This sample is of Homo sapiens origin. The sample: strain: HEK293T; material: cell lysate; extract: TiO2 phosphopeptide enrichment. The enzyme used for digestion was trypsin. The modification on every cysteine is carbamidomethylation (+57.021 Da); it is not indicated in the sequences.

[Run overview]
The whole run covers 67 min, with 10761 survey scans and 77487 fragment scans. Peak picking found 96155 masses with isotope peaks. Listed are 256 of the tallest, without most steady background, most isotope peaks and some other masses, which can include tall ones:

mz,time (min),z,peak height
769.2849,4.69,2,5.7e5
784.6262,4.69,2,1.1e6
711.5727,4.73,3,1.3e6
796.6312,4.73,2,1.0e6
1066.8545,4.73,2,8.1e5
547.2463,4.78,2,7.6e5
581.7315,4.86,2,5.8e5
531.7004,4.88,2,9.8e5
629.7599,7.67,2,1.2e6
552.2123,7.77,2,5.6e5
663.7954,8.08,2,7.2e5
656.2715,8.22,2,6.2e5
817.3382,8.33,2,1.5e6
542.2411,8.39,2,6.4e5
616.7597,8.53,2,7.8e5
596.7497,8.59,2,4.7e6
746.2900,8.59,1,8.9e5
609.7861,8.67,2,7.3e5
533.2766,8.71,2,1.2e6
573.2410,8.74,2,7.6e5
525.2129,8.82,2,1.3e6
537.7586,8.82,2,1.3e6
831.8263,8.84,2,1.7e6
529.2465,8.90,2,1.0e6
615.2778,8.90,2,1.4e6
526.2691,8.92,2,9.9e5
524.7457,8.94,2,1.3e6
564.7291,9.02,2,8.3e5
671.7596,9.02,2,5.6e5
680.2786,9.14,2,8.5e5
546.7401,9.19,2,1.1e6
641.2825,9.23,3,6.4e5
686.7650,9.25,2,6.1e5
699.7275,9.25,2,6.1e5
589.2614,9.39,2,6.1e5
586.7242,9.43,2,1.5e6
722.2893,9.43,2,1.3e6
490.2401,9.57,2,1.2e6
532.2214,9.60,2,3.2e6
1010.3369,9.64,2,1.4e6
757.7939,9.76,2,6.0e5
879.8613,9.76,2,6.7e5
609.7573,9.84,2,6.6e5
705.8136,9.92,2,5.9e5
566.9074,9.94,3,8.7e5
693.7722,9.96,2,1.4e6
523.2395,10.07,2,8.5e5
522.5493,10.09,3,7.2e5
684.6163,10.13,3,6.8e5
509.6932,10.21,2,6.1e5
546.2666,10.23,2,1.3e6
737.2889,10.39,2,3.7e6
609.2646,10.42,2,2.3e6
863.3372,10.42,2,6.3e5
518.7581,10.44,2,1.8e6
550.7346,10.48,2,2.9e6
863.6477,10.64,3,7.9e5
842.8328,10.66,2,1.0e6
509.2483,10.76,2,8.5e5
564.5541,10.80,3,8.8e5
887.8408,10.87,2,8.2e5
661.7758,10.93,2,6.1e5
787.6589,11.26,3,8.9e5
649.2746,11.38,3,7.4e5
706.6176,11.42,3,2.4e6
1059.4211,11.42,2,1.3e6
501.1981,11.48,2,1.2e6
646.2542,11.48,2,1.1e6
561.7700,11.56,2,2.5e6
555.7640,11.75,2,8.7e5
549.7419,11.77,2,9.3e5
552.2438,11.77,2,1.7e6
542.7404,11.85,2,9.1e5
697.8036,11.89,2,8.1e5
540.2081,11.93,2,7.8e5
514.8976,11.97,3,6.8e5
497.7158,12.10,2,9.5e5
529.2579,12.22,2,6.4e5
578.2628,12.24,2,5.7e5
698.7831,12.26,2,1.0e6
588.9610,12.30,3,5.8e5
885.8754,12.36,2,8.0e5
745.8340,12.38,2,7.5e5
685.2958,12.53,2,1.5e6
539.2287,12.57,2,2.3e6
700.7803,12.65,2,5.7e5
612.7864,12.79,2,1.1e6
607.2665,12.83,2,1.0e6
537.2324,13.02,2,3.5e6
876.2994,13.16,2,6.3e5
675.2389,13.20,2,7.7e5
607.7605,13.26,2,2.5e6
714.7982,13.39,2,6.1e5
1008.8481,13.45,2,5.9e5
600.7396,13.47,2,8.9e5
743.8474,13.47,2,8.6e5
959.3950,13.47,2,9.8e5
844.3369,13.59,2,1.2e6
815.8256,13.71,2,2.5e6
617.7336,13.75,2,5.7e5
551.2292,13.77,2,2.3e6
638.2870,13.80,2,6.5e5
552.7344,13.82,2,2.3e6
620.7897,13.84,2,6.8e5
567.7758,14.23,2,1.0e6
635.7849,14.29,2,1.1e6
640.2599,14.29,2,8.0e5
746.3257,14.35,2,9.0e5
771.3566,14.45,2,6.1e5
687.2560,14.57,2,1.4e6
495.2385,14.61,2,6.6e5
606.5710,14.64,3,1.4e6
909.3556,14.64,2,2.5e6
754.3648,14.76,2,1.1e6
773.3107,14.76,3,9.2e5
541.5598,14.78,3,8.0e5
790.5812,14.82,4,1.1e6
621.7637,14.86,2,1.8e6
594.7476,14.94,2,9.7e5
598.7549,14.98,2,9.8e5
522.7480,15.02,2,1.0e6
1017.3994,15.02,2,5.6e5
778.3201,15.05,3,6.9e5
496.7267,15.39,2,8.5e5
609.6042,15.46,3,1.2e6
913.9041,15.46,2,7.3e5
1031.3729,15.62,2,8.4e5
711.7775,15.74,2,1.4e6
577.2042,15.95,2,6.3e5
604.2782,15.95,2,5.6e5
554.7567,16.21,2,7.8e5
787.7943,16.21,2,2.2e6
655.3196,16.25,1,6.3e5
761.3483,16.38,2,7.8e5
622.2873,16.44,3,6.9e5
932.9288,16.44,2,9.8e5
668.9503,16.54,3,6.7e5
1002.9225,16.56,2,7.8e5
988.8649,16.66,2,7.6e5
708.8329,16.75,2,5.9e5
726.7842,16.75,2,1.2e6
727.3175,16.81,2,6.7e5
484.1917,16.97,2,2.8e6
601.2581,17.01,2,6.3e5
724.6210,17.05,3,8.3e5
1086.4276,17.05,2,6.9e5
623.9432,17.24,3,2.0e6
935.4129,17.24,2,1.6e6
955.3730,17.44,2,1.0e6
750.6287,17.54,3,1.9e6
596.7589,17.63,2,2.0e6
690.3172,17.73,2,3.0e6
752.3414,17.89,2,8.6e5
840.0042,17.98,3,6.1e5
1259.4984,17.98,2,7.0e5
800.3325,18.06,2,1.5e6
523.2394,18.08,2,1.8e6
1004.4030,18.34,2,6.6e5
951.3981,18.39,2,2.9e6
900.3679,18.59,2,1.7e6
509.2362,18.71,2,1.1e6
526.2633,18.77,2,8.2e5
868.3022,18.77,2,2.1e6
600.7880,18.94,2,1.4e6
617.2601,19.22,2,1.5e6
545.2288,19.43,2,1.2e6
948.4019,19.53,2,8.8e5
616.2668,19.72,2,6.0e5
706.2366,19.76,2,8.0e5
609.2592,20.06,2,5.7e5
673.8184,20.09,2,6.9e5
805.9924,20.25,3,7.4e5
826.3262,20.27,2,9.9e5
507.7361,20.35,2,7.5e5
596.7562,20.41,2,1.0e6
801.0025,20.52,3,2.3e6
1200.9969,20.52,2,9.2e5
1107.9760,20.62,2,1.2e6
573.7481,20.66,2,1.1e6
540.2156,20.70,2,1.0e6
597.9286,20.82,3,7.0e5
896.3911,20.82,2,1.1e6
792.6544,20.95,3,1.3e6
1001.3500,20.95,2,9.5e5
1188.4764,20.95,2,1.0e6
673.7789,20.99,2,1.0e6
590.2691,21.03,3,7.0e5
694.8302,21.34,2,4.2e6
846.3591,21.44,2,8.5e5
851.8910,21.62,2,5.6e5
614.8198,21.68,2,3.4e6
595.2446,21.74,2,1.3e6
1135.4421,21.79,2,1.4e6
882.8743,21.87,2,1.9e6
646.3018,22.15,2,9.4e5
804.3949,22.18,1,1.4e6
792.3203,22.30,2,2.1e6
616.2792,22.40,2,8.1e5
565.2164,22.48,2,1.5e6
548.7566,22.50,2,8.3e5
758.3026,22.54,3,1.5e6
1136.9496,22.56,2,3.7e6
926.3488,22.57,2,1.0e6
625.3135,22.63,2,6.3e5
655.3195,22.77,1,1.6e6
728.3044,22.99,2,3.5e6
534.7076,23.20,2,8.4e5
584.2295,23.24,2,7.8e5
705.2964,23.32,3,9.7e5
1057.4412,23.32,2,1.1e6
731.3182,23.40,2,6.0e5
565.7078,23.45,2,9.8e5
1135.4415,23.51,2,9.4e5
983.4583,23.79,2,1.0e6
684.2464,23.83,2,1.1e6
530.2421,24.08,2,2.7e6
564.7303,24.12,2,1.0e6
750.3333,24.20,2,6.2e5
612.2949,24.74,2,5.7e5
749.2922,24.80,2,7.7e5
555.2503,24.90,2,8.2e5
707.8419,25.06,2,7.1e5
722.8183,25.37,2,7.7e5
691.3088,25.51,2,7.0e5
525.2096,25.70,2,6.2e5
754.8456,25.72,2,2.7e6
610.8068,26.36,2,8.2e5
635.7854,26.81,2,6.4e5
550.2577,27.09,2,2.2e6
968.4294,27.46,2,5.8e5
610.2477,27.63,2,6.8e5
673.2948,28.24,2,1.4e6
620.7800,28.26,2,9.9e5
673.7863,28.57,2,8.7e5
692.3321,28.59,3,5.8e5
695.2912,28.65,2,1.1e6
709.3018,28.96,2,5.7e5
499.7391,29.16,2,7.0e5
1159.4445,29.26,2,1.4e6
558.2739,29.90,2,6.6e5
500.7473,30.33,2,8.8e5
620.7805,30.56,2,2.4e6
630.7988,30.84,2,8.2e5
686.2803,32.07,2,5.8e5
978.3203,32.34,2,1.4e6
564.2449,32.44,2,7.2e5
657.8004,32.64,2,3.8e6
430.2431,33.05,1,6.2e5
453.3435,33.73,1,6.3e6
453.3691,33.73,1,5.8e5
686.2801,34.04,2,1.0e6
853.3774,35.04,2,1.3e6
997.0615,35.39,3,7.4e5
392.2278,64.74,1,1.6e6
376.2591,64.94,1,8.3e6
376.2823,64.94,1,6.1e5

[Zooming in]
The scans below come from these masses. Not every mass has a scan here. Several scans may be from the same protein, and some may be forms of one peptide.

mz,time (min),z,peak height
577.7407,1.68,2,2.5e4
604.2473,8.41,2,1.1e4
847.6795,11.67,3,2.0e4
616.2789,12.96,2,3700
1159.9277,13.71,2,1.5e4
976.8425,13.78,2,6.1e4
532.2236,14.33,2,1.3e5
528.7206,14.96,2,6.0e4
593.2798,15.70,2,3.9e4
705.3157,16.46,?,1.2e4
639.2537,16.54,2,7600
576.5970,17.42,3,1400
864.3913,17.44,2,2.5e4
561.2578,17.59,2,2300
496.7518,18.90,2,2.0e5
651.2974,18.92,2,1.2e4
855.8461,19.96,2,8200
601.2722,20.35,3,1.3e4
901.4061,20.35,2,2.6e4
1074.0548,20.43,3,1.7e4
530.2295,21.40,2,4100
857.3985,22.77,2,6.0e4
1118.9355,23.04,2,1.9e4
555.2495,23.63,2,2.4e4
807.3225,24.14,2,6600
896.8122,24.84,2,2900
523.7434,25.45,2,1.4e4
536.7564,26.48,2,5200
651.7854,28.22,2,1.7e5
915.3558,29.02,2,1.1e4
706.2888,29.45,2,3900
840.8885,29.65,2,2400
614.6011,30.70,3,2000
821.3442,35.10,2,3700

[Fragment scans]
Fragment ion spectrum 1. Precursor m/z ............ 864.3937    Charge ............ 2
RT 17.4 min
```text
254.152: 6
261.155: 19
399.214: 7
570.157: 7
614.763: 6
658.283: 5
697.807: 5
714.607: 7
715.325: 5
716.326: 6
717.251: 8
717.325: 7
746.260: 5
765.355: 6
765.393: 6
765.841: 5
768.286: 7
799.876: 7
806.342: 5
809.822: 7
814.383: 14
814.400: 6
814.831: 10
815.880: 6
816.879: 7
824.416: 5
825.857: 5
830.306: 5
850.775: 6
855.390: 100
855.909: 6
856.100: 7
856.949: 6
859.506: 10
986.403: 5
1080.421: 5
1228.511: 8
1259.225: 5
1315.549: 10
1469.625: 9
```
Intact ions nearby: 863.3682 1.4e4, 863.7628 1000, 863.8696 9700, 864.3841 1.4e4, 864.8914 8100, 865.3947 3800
Proposed peptide: EAVLSNQRPGY(+79.97)GDNK, 90%
Matched peaks: 261.155 y2; 830.306 y7; 986.403 y8; 1228.511 y10; 614.763 y10^2; 1315.549 y11; 658.283 y11^2; 799.876 y14^2; 855.390 prec-18^2; 399.214 int(NQR); 570.157 int(PGY(+79.97)GD)

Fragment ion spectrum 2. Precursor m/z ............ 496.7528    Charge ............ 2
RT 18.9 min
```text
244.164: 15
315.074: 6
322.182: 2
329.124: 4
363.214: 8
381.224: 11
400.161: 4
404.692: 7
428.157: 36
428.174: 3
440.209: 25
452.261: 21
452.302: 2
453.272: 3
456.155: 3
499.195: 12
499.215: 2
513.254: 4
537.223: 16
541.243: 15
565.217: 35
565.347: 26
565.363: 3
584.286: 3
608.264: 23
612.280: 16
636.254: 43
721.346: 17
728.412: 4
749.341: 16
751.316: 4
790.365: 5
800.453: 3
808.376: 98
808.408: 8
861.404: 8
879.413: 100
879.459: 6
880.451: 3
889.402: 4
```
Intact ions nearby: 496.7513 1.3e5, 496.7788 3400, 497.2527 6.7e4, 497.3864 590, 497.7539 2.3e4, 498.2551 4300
Proposed peptide: LAY(+79.97)IAHPK, 99%
Matched peaks: 244.164 y2; 381.224 y3; 452.261 y4; 565.347 y5; 808.376 y6; 404.692 y6^2; 879.413 y7; 440.209 y7^2; 428.157 b3; 541.243 b4; 612.280 b5; 749.341 b6; 363.214 y3-18; 400.161 a3; 584.286 a5; 721.346 a6; 315.074 int(AY(+79.97)); 499.195 int(AY(+79.97)IA); 565.217 int(Y(+79.97)IAH)

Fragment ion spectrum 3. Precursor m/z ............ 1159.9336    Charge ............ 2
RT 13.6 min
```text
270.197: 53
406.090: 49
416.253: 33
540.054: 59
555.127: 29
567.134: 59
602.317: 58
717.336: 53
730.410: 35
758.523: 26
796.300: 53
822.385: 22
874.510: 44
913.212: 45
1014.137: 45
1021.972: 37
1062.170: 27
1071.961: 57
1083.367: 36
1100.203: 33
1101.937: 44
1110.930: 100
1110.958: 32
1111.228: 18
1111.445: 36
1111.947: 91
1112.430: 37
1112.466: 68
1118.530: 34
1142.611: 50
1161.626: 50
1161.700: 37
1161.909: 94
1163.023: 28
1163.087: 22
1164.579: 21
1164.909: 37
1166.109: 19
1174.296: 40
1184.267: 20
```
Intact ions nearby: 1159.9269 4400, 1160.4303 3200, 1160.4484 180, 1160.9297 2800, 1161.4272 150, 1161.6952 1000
Proposed peptide: RLS(+79.97)GS(+79.97)S(+79.97)EDEEDSGKGEPTAK, 45%; alternatively another sequence or form, 55%
Matched peaks: 416.253 y4; 602.317 y6; 730.410 y7; 1118.530 y11; 270.197 b2; 1110.930 prec-98^2

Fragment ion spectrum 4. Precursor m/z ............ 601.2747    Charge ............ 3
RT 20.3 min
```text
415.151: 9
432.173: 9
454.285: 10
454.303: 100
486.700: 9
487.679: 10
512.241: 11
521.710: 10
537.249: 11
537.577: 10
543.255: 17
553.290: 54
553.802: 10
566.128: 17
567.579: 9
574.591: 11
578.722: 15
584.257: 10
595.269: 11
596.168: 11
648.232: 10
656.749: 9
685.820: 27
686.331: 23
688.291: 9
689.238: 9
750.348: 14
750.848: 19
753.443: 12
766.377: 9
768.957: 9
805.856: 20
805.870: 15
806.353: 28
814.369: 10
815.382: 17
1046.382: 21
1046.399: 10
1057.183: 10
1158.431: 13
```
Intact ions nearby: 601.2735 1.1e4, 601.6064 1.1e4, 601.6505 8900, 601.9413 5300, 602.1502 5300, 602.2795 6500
Proposed peptide: SSQEEVRSY(+79.97)SDPPLK, 80%; alternatively SSQEEVRSYS(+79.97)DPPLK, 5%; alternatively another sequence or form, 15%
Localization is not certain.
Matched peaks, taking the likeliest candidate: 454.303 y4; 685.820 y11^2; 750.348 y12^2; 814.369 y13^2; 432.173 b4; 805.856 y13-17^2; 595.269 prec-18^3; 750.848 y12^2 isotope; 806.353 y13-17^2 isotope

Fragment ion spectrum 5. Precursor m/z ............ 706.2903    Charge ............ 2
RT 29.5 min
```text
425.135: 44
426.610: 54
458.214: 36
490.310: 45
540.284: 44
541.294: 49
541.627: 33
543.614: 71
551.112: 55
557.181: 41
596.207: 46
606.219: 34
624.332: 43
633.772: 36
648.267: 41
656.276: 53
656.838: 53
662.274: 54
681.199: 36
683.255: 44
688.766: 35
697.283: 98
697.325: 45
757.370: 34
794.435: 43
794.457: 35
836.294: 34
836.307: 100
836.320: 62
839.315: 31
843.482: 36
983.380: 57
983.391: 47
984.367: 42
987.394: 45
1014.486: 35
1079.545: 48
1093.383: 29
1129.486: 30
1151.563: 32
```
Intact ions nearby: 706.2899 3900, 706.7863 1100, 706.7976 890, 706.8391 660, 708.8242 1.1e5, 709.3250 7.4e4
Proposed peptide: ADELFTEY(+79.97)ESK, 85%; alternatively another sequence or form, 15%
Matched peaks: 606.219 y4; 836.307 y6; 983.380 y7; 697.283 prec-18^2

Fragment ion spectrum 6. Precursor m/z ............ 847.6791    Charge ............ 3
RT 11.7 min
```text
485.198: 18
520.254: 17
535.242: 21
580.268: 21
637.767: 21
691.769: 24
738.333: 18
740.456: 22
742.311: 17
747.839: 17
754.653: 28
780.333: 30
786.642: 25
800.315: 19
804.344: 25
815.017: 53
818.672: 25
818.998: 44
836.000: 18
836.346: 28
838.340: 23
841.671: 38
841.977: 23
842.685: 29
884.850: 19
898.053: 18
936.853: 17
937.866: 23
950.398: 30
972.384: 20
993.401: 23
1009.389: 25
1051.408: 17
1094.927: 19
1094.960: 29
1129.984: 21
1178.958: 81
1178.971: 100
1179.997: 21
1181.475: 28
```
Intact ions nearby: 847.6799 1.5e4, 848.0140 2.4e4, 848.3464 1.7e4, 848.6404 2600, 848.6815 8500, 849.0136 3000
Proposed peptide: SPPASSAASADQHSQSGSSS(+79.97)DNTER, 30%; alternatively SPPASSAASADQHSQSGSS(+79.97)SDNTER, 20%; alternatively SPPASSAASADQHSQSGS(+79.97)SSDNTER, 15%; alternatively SPPASSAASADQHSQS(+79.97)GSSSDNTER, 10%; alternatively another sequence or form, 25%
Localization is not certain.
Matched peaks, taking the likeliest candidate: 800.315 y14^2; 936.853 y17^2; 972.384 y18^2; 1051.408 y20^2; 1094.927 y21^2; 1178.971 y23^2; 818.672 y24^3; 1129.984 y23-98^2; 580.268 b7-18; 738.333 b9-18; 815.017 prec-98^3; 841.671 prec-18^3

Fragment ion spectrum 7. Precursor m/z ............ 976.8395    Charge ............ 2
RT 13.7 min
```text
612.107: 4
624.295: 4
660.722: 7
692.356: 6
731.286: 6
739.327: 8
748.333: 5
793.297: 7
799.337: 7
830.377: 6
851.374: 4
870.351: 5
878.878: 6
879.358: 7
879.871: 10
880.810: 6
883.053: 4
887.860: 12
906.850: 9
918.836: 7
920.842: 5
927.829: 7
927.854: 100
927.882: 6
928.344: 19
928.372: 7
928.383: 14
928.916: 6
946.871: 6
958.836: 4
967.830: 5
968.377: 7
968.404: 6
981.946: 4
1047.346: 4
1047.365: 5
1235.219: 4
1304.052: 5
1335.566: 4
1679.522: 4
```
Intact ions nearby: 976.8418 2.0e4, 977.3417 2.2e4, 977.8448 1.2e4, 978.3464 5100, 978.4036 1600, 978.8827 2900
Proposed peptide: RKPS(+79.97)TS(+79.97)DDS(+79.97)DSNFEK, 30%; alternatively RKPST(+79.97)S(+79.97)DDS(+79.97)DSNFEK, 10%; alternatively RKPS(+79.97)T(+79.97)SDDS(+79.97)DSNFEK, 10%; alternatively another sequence or form, 50%
Localization is not certain.
Matched peaks, taking the likeliest candidate: 624.295 y5; 739.327 y6; 1047.346 b8; 927.854 prec-98^2; 967.830 prec-18^2

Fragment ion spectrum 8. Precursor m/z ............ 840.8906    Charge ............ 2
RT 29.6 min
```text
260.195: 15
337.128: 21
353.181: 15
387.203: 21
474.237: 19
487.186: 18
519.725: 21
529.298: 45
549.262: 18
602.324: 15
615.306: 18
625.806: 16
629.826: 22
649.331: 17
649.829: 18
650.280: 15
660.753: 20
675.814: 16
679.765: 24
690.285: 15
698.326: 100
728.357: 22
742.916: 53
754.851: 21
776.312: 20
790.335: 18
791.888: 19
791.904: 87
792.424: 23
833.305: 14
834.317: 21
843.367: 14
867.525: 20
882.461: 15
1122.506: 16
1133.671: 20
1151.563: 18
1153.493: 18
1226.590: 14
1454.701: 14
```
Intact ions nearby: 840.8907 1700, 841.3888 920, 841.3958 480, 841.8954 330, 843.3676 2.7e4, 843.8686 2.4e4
Proposed peptide: GVEPS(+79.97)PS(+79.97)PIKPGDIK, 90%
Matched peaks: 260.195 y2; 529.298 y5; 867.525 y8; 698.326 y12^2; 649.331 y12-98^2; 549.262 b6-98; 1151.563 b11-98; 791.904 prec-98^2; 649.829 y12-98^2 isotope

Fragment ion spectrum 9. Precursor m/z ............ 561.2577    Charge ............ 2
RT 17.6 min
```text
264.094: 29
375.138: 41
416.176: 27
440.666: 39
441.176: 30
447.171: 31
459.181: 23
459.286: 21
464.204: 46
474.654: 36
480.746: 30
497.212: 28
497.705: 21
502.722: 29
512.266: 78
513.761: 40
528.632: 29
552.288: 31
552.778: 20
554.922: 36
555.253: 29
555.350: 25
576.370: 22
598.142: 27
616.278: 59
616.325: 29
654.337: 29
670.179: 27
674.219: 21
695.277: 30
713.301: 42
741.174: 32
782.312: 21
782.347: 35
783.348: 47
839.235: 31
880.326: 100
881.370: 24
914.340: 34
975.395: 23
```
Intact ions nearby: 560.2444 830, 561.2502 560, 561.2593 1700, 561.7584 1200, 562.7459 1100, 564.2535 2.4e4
Proposed peptide: KLPS(+79.97)PCPDK, 98%
Matched peaks: 616.278 y5; 880.326 y7; 440.666 y7^2; 497.212 y8^2; 975.395 b8; 782.347 y7-98; 512.266 prec-98^2

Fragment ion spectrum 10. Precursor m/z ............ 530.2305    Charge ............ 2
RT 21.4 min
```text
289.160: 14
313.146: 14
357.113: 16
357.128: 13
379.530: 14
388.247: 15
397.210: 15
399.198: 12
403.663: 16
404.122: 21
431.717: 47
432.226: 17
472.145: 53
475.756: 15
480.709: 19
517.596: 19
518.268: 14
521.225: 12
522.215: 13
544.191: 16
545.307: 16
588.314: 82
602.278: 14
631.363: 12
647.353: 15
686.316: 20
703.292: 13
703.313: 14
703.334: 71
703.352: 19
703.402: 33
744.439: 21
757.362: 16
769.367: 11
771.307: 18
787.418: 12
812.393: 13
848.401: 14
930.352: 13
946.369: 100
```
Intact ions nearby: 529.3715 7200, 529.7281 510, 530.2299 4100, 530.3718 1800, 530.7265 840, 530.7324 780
Proposed peptide: IY(+79.97)DALDNR, 99%
Matched peaks: 289.160 y2; 588.314 y5; 703.334 y6; 946.369 y7; 357.128 b2; 472.145 b3; 771.307 b6; 686.316 y6-17; 521.225 prec-18^2

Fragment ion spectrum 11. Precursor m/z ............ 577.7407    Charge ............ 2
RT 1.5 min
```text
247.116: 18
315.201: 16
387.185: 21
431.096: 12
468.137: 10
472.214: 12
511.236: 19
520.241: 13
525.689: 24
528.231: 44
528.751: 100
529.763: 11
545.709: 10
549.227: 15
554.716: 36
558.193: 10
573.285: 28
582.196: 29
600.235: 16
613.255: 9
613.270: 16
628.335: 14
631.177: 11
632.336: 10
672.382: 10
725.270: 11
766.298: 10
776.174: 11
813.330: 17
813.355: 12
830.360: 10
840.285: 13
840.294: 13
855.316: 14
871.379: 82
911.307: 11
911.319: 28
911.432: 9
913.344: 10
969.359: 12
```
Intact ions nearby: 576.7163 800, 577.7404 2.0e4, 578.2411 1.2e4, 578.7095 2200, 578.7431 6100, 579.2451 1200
Proposed peptide: GKNS(+79.97)DEEAPK, 99%
Matched peaks: 315.201 y3; 573.285 y5; 855.316 y7; 969.359 y8; 549.227 y9^2; 582.196 b5; 840.285 b7; 911.319 b8; 871.379 y8-98; 613.255 b6-98; 813.330 b8-98; 528.751 prec-98^2

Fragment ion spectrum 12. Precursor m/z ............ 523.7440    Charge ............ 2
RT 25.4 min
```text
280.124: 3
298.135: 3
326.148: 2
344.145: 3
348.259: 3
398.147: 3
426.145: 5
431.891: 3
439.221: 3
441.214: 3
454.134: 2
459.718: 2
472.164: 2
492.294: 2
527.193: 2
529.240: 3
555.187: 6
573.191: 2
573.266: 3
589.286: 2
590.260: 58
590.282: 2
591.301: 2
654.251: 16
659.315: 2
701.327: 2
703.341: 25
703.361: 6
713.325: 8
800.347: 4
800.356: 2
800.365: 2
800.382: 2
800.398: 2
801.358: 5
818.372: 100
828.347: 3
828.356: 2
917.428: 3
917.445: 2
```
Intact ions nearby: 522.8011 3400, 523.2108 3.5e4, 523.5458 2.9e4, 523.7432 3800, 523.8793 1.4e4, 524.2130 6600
Proposed peptide: EVDIY(+79.97)TVK, 99%
Matched peaks: 590.260 y4; 703.341 y5; 818.372 y6; 917.445 y7; 344.145 b3; 800.356 y6-18; 801.358 y6-17; 439.221 b4-18

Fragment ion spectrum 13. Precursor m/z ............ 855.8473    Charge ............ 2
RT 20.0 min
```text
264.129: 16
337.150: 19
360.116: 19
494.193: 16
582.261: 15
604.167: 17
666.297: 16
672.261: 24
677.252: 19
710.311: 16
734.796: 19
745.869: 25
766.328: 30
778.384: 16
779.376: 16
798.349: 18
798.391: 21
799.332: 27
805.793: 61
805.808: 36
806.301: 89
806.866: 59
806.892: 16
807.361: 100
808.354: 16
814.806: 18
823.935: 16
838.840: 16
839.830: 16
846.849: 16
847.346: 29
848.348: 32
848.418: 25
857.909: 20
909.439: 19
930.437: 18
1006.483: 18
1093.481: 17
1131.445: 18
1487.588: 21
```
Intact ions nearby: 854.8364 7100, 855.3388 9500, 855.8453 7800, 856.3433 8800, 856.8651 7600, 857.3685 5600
Proposed peptide: HSGPNSADS(+79.97)ANDGFVR, 45%; alternatively HSGPNS(+79.97)ADSANDGFVR, 10%; alternatively another sequence or form, 45%
Localization is not certain.
Matched peaks, taking the likeliest candidate: 778.384 y7; 1131.445 y10; 666.297 y13-98^2; 734.796 y14-18^2; 806.866 prec-98^2; 846.849 prec-18^2; 847.346 prec-17^2; 807.361 prec-98^2 isotope

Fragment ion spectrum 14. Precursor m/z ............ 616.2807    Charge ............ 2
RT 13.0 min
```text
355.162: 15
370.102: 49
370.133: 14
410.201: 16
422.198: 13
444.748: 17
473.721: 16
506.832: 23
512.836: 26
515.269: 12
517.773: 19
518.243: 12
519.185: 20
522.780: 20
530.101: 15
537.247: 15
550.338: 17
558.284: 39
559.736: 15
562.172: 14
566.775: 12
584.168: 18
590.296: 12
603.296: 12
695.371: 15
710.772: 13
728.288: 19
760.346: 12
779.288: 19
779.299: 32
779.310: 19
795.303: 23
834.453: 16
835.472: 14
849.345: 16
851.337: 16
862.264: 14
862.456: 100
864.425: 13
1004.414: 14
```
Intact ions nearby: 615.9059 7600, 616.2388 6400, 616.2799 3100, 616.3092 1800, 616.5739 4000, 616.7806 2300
Proposed peptide: ARPQPSGPAPS(+79.97)S, 75%; alternatively ARPQPSGPAPSS(+79.97), 15%
Localization is not certain.
Matched peaks, taking the likeliest candidate: 370.102 y3; 779.299 y8; 1004.414 y10; 862.456 b9; 834.453 a9; 410.201 int(PQPS)

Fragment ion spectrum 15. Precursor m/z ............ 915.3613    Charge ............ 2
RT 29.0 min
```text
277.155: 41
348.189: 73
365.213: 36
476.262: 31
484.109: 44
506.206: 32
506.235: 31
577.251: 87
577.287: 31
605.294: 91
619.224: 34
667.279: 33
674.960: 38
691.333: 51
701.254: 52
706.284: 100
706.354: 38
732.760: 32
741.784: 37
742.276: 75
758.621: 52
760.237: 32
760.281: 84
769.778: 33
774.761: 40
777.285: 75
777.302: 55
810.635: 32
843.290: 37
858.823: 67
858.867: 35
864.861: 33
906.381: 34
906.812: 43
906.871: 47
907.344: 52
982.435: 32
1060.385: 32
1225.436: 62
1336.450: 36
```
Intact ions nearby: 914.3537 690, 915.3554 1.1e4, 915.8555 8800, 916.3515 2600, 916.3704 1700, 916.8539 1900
Proposed peptide: LYAQEY(+79.97)EFEADEDK, 99%
Matched peaks: 506.206 y4; 577.251 y5; 706.284 y6; 1225.436 y9; 777.285 y12^2; 858.823 y13^2; 277.155 b2; 348.189 b3; 605.294 b5; 1336.450 y10-18; 732.760 y11-18^2

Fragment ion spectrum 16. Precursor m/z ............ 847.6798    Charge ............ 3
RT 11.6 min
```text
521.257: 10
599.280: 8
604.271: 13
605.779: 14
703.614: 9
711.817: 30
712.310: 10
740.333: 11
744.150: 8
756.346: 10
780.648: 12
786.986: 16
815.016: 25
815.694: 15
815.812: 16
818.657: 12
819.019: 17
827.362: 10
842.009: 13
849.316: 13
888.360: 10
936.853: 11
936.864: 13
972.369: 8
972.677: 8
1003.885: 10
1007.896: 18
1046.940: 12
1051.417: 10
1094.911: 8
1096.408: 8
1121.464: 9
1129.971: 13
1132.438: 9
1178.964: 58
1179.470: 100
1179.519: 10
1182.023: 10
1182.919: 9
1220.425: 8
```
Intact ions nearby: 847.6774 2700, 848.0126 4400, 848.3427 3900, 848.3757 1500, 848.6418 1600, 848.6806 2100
Proposed peptide: SPPASSAASADQHSQSGSSS(+79.97)DNTER, 35%; alternatively SPPASSAASADQHSQSGSS(+79.97)SDNTER, 25%; alternatively SPPASSAASADQHSQSGSSSDNT(+79.97)ER, 15%; alternatively SPPASSAASADQHSQSGS(+79.97)SSDNTER, 10%; alternatively another sequence or form, 15%
Localization is not certain.
Matched peaks, taking the likeliest candidate: 936.853 y17^2; 972.369 y18^2; 1007.896 y19^2; 1051.417 y20^2; 1094.911 y21^2; 1178.964 y23^2; 756.346 b9; 604.271 b13^2; 711.817 b15^2; 827.362 b18^2; 849.316 y15-17^2; 1129.971 y23-98^2; 815.016 prec-98^3; 842.009 prec-17^3; 1179.470 y23^2 isotope

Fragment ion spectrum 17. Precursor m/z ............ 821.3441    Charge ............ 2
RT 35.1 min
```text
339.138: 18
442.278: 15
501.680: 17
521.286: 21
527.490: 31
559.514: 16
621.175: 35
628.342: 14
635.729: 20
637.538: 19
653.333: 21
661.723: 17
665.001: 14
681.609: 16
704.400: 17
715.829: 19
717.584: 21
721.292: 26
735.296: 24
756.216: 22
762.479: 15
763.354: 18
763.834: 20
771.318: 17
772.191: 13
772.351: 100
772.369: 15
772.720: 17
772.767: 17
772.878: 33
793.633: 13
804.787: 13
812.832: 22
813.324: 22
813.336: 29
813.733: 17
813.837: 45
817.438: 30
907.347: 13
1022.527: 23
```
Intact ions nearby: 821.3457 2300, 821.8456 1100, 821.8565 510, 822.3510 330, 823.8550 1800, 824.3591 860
Proposed peptide: HNSS(+79.97)DGFFNNGPLR, 60%; alternatively HNS(+79.97)SDGFFNNGPLR, 30%
Localization is not certain.
Matched peaks, taking the likeliest candidate: 442.278 y4; 817.438 y7; 339.138 b3; 621.175 b5; 653.333 y6-17; 772.351 prec-98^2; 812.832 prec-17^2; 813.336 prec-17^2 isotope; 813.837 prec-17^2 2nd isotope

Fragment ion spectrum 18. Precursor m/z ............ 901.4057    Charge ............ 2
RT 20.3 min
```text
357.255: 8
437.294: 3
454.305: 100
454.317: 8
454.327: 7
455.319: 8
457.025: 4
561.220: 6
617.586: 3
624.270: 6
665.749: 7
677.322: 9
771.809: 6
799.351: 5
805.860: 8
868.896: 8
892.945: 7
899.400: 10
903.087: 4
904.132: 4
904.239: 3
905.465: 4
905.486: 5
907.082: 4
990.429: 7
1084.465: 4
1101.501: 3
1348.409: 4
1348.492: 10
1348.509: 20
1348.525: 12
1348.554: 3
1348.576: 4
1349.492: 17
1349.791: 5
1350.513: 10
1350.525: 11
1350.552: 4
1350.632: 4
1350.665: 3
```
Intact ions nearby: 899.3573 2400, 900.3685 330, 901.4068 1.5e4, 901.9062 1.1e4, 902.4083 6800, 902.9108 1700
Proposed peptide: SSQEEVRSY(+79.97)SDPPLK, 65%; alternatively SSQEEVRSYS(+79.97)DPPLK, 15%; alternatively SSQEEVRS(+79.97)YSDPPLK, 10%
Localization is not certain.
Matched peaks, taking the likeliest candidate: 357.255 y3; 454.305 y4; 899.400 y7; 561.220 b5; 1348.509 b11; 771.809 b13^2; 677.322 y11-17^2; 805.860 y13-17^2; 799.351 b7-17; 665.749 b11-18^2

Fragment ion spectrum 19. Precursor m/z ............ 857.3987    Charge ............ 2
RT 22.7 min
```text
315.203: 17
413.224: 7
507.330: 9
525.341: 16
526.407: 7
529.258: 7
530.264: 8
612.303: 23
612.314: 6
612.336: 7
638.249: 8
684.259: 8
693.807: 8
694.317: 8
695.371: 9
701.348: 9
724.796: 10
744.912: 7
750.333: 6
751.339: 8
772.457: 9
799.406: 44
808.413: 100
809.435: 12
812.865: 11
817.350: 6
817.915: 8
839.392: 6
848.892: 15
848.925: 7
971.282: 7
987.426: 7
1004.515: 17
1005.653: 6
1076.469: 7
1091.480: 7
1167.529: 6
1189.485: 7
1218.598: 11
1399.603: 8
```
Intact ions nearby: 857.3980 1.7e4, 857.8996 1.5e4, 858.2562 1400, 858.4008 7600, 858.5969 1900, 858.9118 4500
Proposed peptide: TLNAET(+79.97)PKSS(+79.97)PLPAK, 70%; alternatively TLNAET(+79.97)PKS(+79.97)SPLPAK, 15%; alternatively another sequence or form, 15%
Localization is not certain.
Matched peaks, taking the likeliest candidate: 315.203 y3; 525.341 y5; 1004.515 y9; 750.333 y13^2; 529.258 b5; 1399.603 b12; 1167.529 y10-18; 701.348 y13-98^2; 612.303 b6-98; 1091.480 b10-98; 808.413 prec-98^2; 848.892 prec-17^2

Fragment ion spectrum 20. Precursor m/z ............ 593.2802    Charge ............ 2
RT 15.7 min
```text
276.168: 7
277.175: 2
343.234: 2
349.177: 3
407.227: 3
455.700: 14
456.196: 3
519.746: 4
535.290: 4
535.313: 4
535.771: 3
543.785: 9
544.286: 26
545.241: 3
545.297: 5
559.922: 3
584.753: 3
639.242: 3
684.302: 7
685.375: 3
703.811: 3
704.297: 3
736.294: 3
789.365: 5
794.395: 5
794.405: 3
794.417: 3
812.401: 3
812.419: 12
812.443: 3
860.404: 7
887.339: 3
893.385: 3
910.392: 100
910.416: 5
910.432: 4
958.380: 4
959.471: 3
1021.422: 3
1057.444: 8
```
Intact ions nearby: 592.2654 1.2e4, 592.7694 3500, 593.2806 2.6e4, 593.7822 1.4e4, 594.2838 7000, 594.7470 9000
Proposed peptide: FKPESSS(+79.97)PVK, 60%; alternatively FKPESS(+79.97)SPVK, 15%; alternatively FKPES(+79.97)SSPVK, 10%; alternatively another sequence or form, 15%
Localization is not certain.
Matched peaks, taking the likeliest candidate: 343.234 y3; 684.302 y6; 910.392 y8; 455.700 y8^2; 519.746 y9^2; 276.168 b2; 812.419 y8-98; 544.286 prec-98^2

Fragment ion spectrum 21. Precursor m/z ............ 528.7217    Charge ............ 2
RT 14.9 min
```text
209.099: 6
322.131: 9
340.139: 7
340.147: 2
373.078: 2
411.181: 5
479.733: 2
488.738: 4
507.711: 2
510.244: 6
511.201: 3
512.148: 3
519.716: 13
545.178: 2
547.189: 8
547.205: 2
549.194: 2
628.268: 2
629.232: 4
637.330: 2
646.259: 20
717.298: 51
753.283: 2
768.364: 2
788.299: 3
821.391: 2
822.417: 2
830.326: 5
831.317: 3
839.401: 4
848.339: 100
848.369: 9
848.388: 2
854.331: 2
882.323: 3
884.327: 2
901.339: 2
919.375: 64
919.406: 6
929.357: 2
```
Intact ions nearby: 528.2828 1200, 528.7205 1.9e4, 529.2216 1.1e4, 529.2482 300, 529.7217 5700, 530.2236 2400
Proposed peptide: HAMAVY(+79.97)ER, 99%
Matched peaks: 547.189 y3; 646.259 y4; 717.298 y5; 848.339 y6; 919.375 y7; 340.147 b3; 411.181 b4; 510.244 b5; 753.283 b6; 882.323 b7; 629.232 y4-17; 830.326 y6-18; 831.317 y6-17; 322.131 b3-18; 854.331 a7; 479.733 prec-98^2; 519.716 prec-18^2; 373.078 int(Y(+79.97)E)

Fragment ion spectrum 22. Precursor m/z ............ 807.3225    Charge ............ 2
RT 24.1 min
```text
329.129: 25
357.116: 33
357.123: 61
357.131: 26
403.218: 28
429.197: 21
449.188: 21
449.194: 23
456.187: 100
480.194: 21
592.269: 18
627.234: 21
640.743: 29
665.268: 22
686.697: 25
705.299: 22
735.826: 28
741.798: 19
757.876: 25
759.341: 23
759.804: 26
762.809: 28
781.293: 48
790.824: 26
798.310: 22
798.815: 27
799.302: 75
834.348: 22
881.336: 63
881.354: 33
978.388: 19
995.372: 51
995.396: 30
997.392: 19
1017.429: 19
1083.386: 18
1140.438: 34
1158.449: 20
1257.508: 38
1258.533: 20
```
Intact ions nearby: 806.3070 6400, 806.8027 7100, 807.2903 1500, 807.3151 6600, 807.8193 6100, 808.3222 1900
Proposed peptide: LY(+79.97)VYNTDTDNCR, 99%
Matched peaks: 449.194 y3; 665.268 y5; 881.336 y7; 995.396 y8; 1158.449 y9; 1257.508 y10; 357.123 b2; 456.187 b3; 834.348 b6; 1140.438 y9-18; 329.129 a2; 798.310 prec-18^2; 798.815 prec-17^2

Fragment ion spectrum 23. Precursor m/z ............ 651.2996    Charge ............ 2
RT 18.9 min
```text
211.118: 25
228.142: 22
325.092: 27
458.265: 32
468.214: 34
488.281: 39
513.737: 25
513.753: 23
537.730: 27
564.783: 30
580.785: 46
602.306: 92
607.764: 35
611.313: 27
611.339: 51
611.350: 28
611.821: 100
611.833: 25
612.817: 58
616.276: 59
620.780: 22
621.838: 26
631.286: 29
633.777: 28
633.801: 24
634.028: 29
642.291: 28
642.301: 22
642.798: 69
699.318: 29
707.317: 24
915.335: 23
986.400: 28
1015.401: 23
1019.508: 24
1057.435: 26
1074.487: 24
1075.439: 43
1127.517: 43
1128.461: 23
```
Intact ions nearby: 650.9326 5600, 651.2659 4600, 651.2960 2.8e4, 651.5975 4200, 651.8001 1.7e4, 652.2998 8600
Proposed peptide: ARDVY(+79.97)EEAIR, 60%; alternatively another sequence or form, 40%
Matched peaks: 488.281 y4; 537.730 y8^2; 228.142 b2; 1057.435 y8-17; 211.118 b2-17; 602.306 prec-98^2; 642.291 prec-18^2

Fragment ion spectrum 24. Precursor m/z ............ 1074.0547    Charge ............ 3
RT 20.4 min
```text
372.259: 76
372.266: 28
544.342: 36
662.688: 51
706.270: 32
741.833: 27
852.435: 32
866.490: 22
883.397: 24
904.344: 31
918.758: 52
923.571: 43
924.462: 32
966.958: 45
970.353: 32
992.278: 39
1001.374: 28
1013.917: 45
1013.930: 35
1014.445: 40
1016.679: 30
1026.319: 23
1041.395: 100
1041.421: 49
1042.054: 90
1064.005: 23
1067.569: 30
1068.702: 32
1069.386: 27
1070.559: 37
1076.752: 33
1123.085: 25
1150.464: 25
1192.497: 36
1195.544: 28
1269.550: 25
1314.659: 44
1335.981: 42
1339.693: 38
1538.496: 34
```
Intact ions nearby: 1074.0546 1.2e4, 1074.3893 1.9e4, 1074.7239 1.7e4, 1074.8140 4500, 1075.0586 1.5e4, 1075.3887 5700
Proposed peptide: HNQGDS(+79.97)DDDVEETHPMDGNDSDY(+79.97)DPKK, 30%; alternatively HNQGDSDDDVEETHPMDGNDS(+79.97)DY(+79.97)DPKK, 20%; alternatively HNQGDS(+79.97)DDDVEETHPMDGNDS(+79.97)DYDPKK, 5%; alternatively another sequence or form, 45%
Localization is not certain.
Matched peaks, taking the likeliest candidate: 372.259 y3; 1041.395 prec-98^3

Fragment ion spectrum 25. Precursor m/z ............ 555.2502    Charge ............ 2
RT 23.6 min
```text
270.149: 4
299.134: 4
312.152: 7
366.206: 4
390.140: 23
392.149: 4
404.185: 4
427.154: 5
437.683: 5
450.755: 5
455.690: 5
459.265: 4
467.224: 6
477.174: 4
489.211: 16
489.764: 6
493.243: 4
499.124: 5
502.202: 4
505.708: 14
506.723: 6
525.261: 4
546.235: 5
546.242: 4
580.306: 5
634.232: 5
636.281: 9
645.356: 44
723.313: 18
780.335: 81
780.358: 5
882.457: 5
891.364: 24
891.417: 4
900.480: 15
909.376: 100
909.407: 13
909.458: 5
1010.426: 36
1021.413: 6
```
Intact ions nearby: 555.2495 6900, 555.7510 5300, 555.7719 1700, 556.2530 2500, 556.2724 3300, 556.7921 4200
Proposed peptide: VTEGSFVY(+79.97)K, 99%
Matched peaks: 390.140 y2; 489.211 y3; 636.281 y4; 723.313 y5; 780.335 y6; 909.376 y7; 1010.426 y8; 891.364 y7-18; 312.152 b3-18; 546.242 prec-18^2

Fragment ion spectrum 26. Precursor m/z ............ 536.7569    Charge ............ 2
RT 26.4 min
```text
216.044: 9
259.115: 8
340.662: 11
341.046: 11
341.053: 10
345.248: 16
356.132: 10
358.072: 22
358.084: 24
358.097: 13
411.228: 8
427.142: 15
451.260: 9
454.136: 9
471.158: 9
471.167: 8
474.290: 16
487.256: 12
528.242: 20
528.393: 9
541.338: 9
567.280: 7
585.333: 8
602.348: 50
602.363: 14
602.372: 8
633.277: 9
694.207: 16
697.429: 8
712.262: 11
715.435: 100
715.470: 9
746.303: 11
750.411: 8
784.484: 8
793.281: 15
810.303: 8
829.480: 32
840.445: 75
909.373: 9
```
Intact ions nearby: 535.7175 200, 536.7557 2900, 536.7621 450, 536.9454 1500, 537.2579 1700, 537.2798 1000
Proposed peptide: Y(+79.97)NLQEVVK, 99%
Matched peaks: 345.248 y3; 474.290 y4; 602.348 y5; 715.435 y6; 829.480 y7; 358.084 b2; 471.167 b3; 585.333 y5-17; 697.429 y6-18; 341.053 b2-17; 454.136 b3-17; 810.303 b6-17; 909.373 b7-17; 216.044 a1; 528.242 prec-17^2

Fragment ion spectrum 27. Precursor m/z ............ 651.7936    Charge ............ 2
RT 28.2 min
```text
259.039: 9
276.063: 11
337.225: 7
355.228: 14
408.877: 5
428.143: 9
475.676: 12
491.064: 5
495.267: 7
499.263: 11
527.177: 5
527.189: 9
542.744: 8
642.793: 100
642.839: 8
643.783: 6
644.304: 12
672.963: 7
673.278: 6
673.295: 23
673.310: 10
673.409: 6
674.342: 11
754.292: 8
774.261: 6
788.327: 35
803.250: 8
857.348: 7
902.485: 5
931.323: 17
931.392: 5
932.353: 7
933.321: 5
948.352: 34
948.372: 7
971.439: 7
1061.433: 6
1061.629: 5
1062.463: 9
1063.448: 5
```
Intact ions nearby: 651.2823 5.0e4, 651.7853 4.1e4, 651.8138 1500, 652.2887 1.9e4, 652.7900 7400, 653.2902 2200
Proposed peptide: QLICDPSY(+79.97)VK, 90%
Matched peaks: 673.295 y5; 788.327 y6; 948.352 y7; 1061.433 y8; 355.228 b3; 931.323 y7-17; 337.225 b3-18; 642.793 prec-18^2; 276.063 int(CD); 527.189 int(PSY(+79.97)V)

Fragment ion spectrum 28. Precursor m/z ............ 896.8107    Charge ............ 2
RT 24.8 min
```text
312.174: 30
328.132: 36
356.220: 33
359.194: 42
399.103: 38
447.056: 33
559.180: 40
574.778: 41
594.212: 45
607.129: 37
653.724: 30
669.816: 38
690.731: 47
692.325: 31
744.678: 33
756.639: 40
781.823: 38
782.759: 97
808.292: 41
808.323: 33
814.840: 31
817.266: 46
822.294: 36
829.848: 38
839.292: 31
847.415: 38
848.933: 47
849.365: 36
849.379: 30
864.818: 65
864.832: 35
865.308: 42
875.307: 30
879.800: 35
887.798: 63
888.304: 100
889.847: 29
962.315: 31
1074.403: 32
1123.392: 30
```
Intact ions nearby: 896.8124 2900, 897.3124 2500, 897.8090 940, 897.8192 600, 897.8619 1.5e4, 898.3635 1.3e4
Proposed peptide: DLSY(+79.97)CLSGM(+15.99)Y(+79.97)DHR, 90%
Matched peaks: 312.174 y2; 817.266 y5; 1074.403 y8; 782.759 y11^2; 839.292 y12^2; 559.180 b4; 1123.392 b9; 887.798 prec-18^2; 888.304 prec-17^2

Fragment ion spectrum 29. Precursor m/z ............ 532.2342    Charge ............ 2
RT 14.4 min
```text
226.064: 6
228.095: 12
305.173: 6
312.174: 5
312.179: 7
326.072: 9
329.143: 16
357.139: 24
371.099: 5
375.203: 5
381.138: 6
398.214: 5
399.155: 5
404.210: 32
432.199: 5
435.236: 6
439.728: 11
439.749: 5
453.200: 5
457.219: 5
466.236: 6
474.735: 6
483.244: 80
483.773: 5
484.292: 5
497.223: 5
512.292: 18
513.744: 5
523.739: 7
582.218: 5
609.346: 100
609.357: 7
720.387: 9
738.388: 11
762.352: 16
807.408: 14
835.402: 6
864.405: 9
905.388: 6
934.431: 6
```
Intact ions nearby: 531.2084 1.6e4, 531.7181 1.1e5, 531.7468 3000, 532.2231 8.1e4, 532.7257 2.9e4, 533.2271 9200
Proposed peptide: SAS(+79.97)EPSLHR, 99%
Matched peaks: 312.179 y2; 512.292 y4; 609.346 y5; 305.173 y5^2; 738.388 y6; 905.388 y7; 453.200 y7^2; 326.072 b3; 720.387 y6-18; 807.408 y7-98; 404.210 y7-98^2; 439.728 y8-98^2; 228.095 b3-98; 357.139 b4-98; 483.244 prec-98^2; 435.236 int(PSLH)

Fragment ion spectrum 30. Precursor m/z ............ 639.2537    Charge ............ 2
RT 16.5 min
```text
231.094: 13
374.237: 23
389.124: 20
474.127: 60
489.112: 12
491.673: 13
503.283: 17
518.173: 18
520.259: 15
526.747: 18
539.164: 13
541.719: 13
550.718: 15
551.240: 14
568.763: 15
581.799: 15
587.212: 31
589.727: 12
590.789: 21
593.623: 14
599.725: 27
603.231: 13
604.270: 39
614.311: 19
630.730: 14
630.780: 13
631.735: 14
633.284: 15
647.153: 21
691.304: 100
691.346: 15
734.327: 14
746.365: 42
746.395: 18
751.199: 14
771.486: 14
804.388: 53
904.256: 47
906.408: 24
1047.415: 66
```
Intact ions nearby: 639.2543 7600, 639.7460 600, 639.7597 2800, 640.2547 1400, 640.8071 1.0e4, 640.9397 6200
Proposed peptide: TEY(+79.97)LSNADER, 90%
Matched peaks: 604.270 y5; 691.304 y6; 804.388 y7; 1047.415 y8; 474.127 b3; 587.212 b4

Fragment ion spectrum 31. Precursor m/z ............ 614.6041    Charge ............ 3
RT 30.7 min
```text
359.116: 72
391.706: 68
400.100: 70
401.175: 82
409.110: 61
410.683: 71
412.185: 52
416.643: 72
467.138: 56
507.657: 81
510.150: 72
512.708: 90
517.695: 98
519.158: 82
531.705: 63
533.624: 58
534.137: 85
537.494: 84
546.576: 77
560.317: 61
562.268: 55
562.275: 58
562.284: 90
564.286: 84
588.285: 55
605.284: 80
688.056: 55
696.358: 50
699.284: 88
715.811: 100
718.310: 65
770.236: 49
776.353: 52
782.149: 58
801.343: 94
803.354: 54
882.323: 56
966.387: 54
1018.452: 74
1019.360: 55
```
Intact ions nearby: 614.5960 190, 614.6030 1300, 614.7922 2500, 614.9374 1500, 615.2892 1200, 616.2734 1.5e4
Proposed peptide: DAPQPYELNT(+79.97)AINCR, 55%; alternatively DAPQPY(+79.97)ELNTAINCR, 5%; alternatively another sequence or form, 40%
Localization is not certain.
Matched peaks, taking the likeliest candidate: 562.275 y4; 715.811 y11^2; 412.185 b4; 801.343 b7; 512.708 y8-17^2

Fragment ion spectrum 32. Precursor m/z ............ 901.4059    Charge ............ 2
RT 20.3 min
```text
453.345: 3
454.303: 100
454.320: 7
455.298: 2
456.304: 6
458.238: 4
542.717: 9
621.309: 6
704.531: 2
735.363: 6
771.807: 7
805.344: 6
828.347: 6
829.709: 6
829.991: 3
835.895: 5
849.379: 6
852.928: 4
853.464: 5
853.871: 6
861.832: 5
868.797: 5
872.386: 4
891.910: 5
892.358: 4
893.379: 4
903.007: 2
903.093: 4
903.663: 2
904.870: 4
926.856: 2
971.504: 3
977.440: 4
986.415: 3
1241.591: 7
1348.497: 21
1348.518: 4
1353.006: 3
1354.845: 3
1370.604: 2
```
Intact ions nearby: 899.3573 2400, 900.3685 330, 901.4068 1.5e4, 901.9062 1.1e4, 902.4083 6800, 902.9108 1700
Proposed peptide: SSQEEVRSY(+79.97)SDPPLK, 80%; alternatively SSQEEVRS(+79.97)YSDPPLK, 5%; alternatively SSQEEVRSYS(+79.97)DPPLK, 5%
Localization is not certain.
Matched peaks, taking the likeliest candidate: 454.303 y4; 986.415 y8; 1241.591 y10; 621.309 y10^2; 1348.497 b11; 771.807 b13^2; 828.347 b14^2; 849.379 y14-17^2

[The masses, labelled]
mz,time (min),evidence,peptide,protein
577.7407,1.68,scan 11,GKNS(+79.97)DEEAPK,ING4
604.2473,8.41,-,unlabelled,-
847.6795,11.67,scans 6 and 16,SPPASSAASADQHSQSGSSS(+79.97)DNTER (site uncertain),YAF2
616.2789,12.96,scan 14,ARPQPSGPAPS(+79.97)S (site uncertain),NSMCE3
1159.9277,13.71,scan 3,RLS(+79.97)GS(+79.97)S(+79.97)EDEEDSGKGEPTAK (only a guess),"HIRIP3, if the peptide is right"
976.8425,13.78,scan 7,RKPS(+79.97)TS(+79.97)DDS(+79.97)DSNFEK (only a guess),"TOP2A, if the peptide is right"
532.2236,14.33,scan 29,SAS(+79.97)EPSLHR,ARAF (or a close relative)
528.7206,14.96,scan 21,HAMAVY(+79.97)ER,XAB2
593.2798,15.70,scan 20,FKPESSS(+79.97)PVK (site uncertain),MAGI3
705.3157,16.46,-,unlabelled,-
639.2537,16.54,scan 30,TEY(+79.97)LSNADER,DYNC1H1
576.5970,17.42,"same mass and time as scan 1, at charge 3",EAVLSNQRPGY(+79.97)GDNK,HOXB9
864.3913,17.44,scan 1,EAVLSNQRPGY(+79.97)GDNK,HOXB9
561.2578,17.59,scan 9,KLPS(+79.97)PCPDK,ESPL1
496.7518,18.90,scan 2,LAY(+79.97)IAHPK,RPL29
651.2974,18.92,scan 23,ARDVY(+79.97)EEAIR (uncertain),"XAB2, if the peptide is right"
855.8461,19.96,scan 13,HSGPNSADS(+79.97)ANDGFVR (only a guess),"HNRNPF, if the peptide is right"
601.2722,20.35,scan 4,SSQEEVRSY(+79.97)SDPPLK (site uncertain),HNRNPF
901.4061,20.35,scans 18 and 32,SSQEEVRSY(+79.97)SDPPLK (site uncertain),HNRNPF
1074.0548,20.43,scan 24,HNQGDS(+79.97)DDDVEETHPMDGNDSDY(+79.97)DPKK (only a guess),"RCOR3, if the peptide is right"
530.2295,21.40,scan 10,IY(+79.97)DALDNR,CDC16
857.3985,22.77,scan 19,TLNAET(+79.97)PKSS(+79.97)PLPAK (site uncertain),MEPCE
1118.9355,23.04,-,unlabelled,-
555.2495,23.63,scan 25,VTEGSFVY(+79.97)K,GDI2
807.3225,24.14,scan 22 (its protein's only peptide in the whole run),LY(+79.97)VYNTDTDNCR,GORASP2 (rests on one peptide)
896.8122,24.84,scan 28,DLSY(+79.97)CLSGM(+15.99)Y(+79.97)DHR,HNRNPF
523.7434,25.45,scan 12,EVDIY(+79.97)TVK,PRMT1 (or a close relative)
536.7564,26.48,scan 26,Y(+79.97)NLQEVVK,THUMPD1
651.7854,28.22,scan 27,QLICDPSY(+79.97)VK,GDI2
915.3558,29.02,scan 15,LYAQEY(+79.97)EFEADEDK,PRR12
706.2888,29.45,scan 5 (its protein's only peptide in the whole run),ADELFTEY(+79.97)ESK,SHPRH (rests on one peptide)
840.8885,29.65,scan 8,GVEPS(+79.97)PS(+79.97)PIKPGDIK,UFD1
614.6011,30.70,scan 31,DAPQPYELNT(+79.97)AINCR (uncertain),"MEPCE, if the peptide is right"
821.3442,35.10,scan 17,HNSS(+79.97)DGFFNNGPLR (site uncertain),GPBP1L1

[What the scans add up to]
- Scans 4, 18, 28 and 32: 2 peptides of Heterogeneous nuclear ribonucleoprotein F (HNRNPF, P52597). These scans cover residues 186-200 and 263-275 of its 415 residues. Scan 13 may belong here too.
- Scans 25 and 27: 2 peptides of Rab GDP dissociation inhibitor beta (GDI2, P50395). These scans cover residues 104-112 and 279-288 of its 445 residues.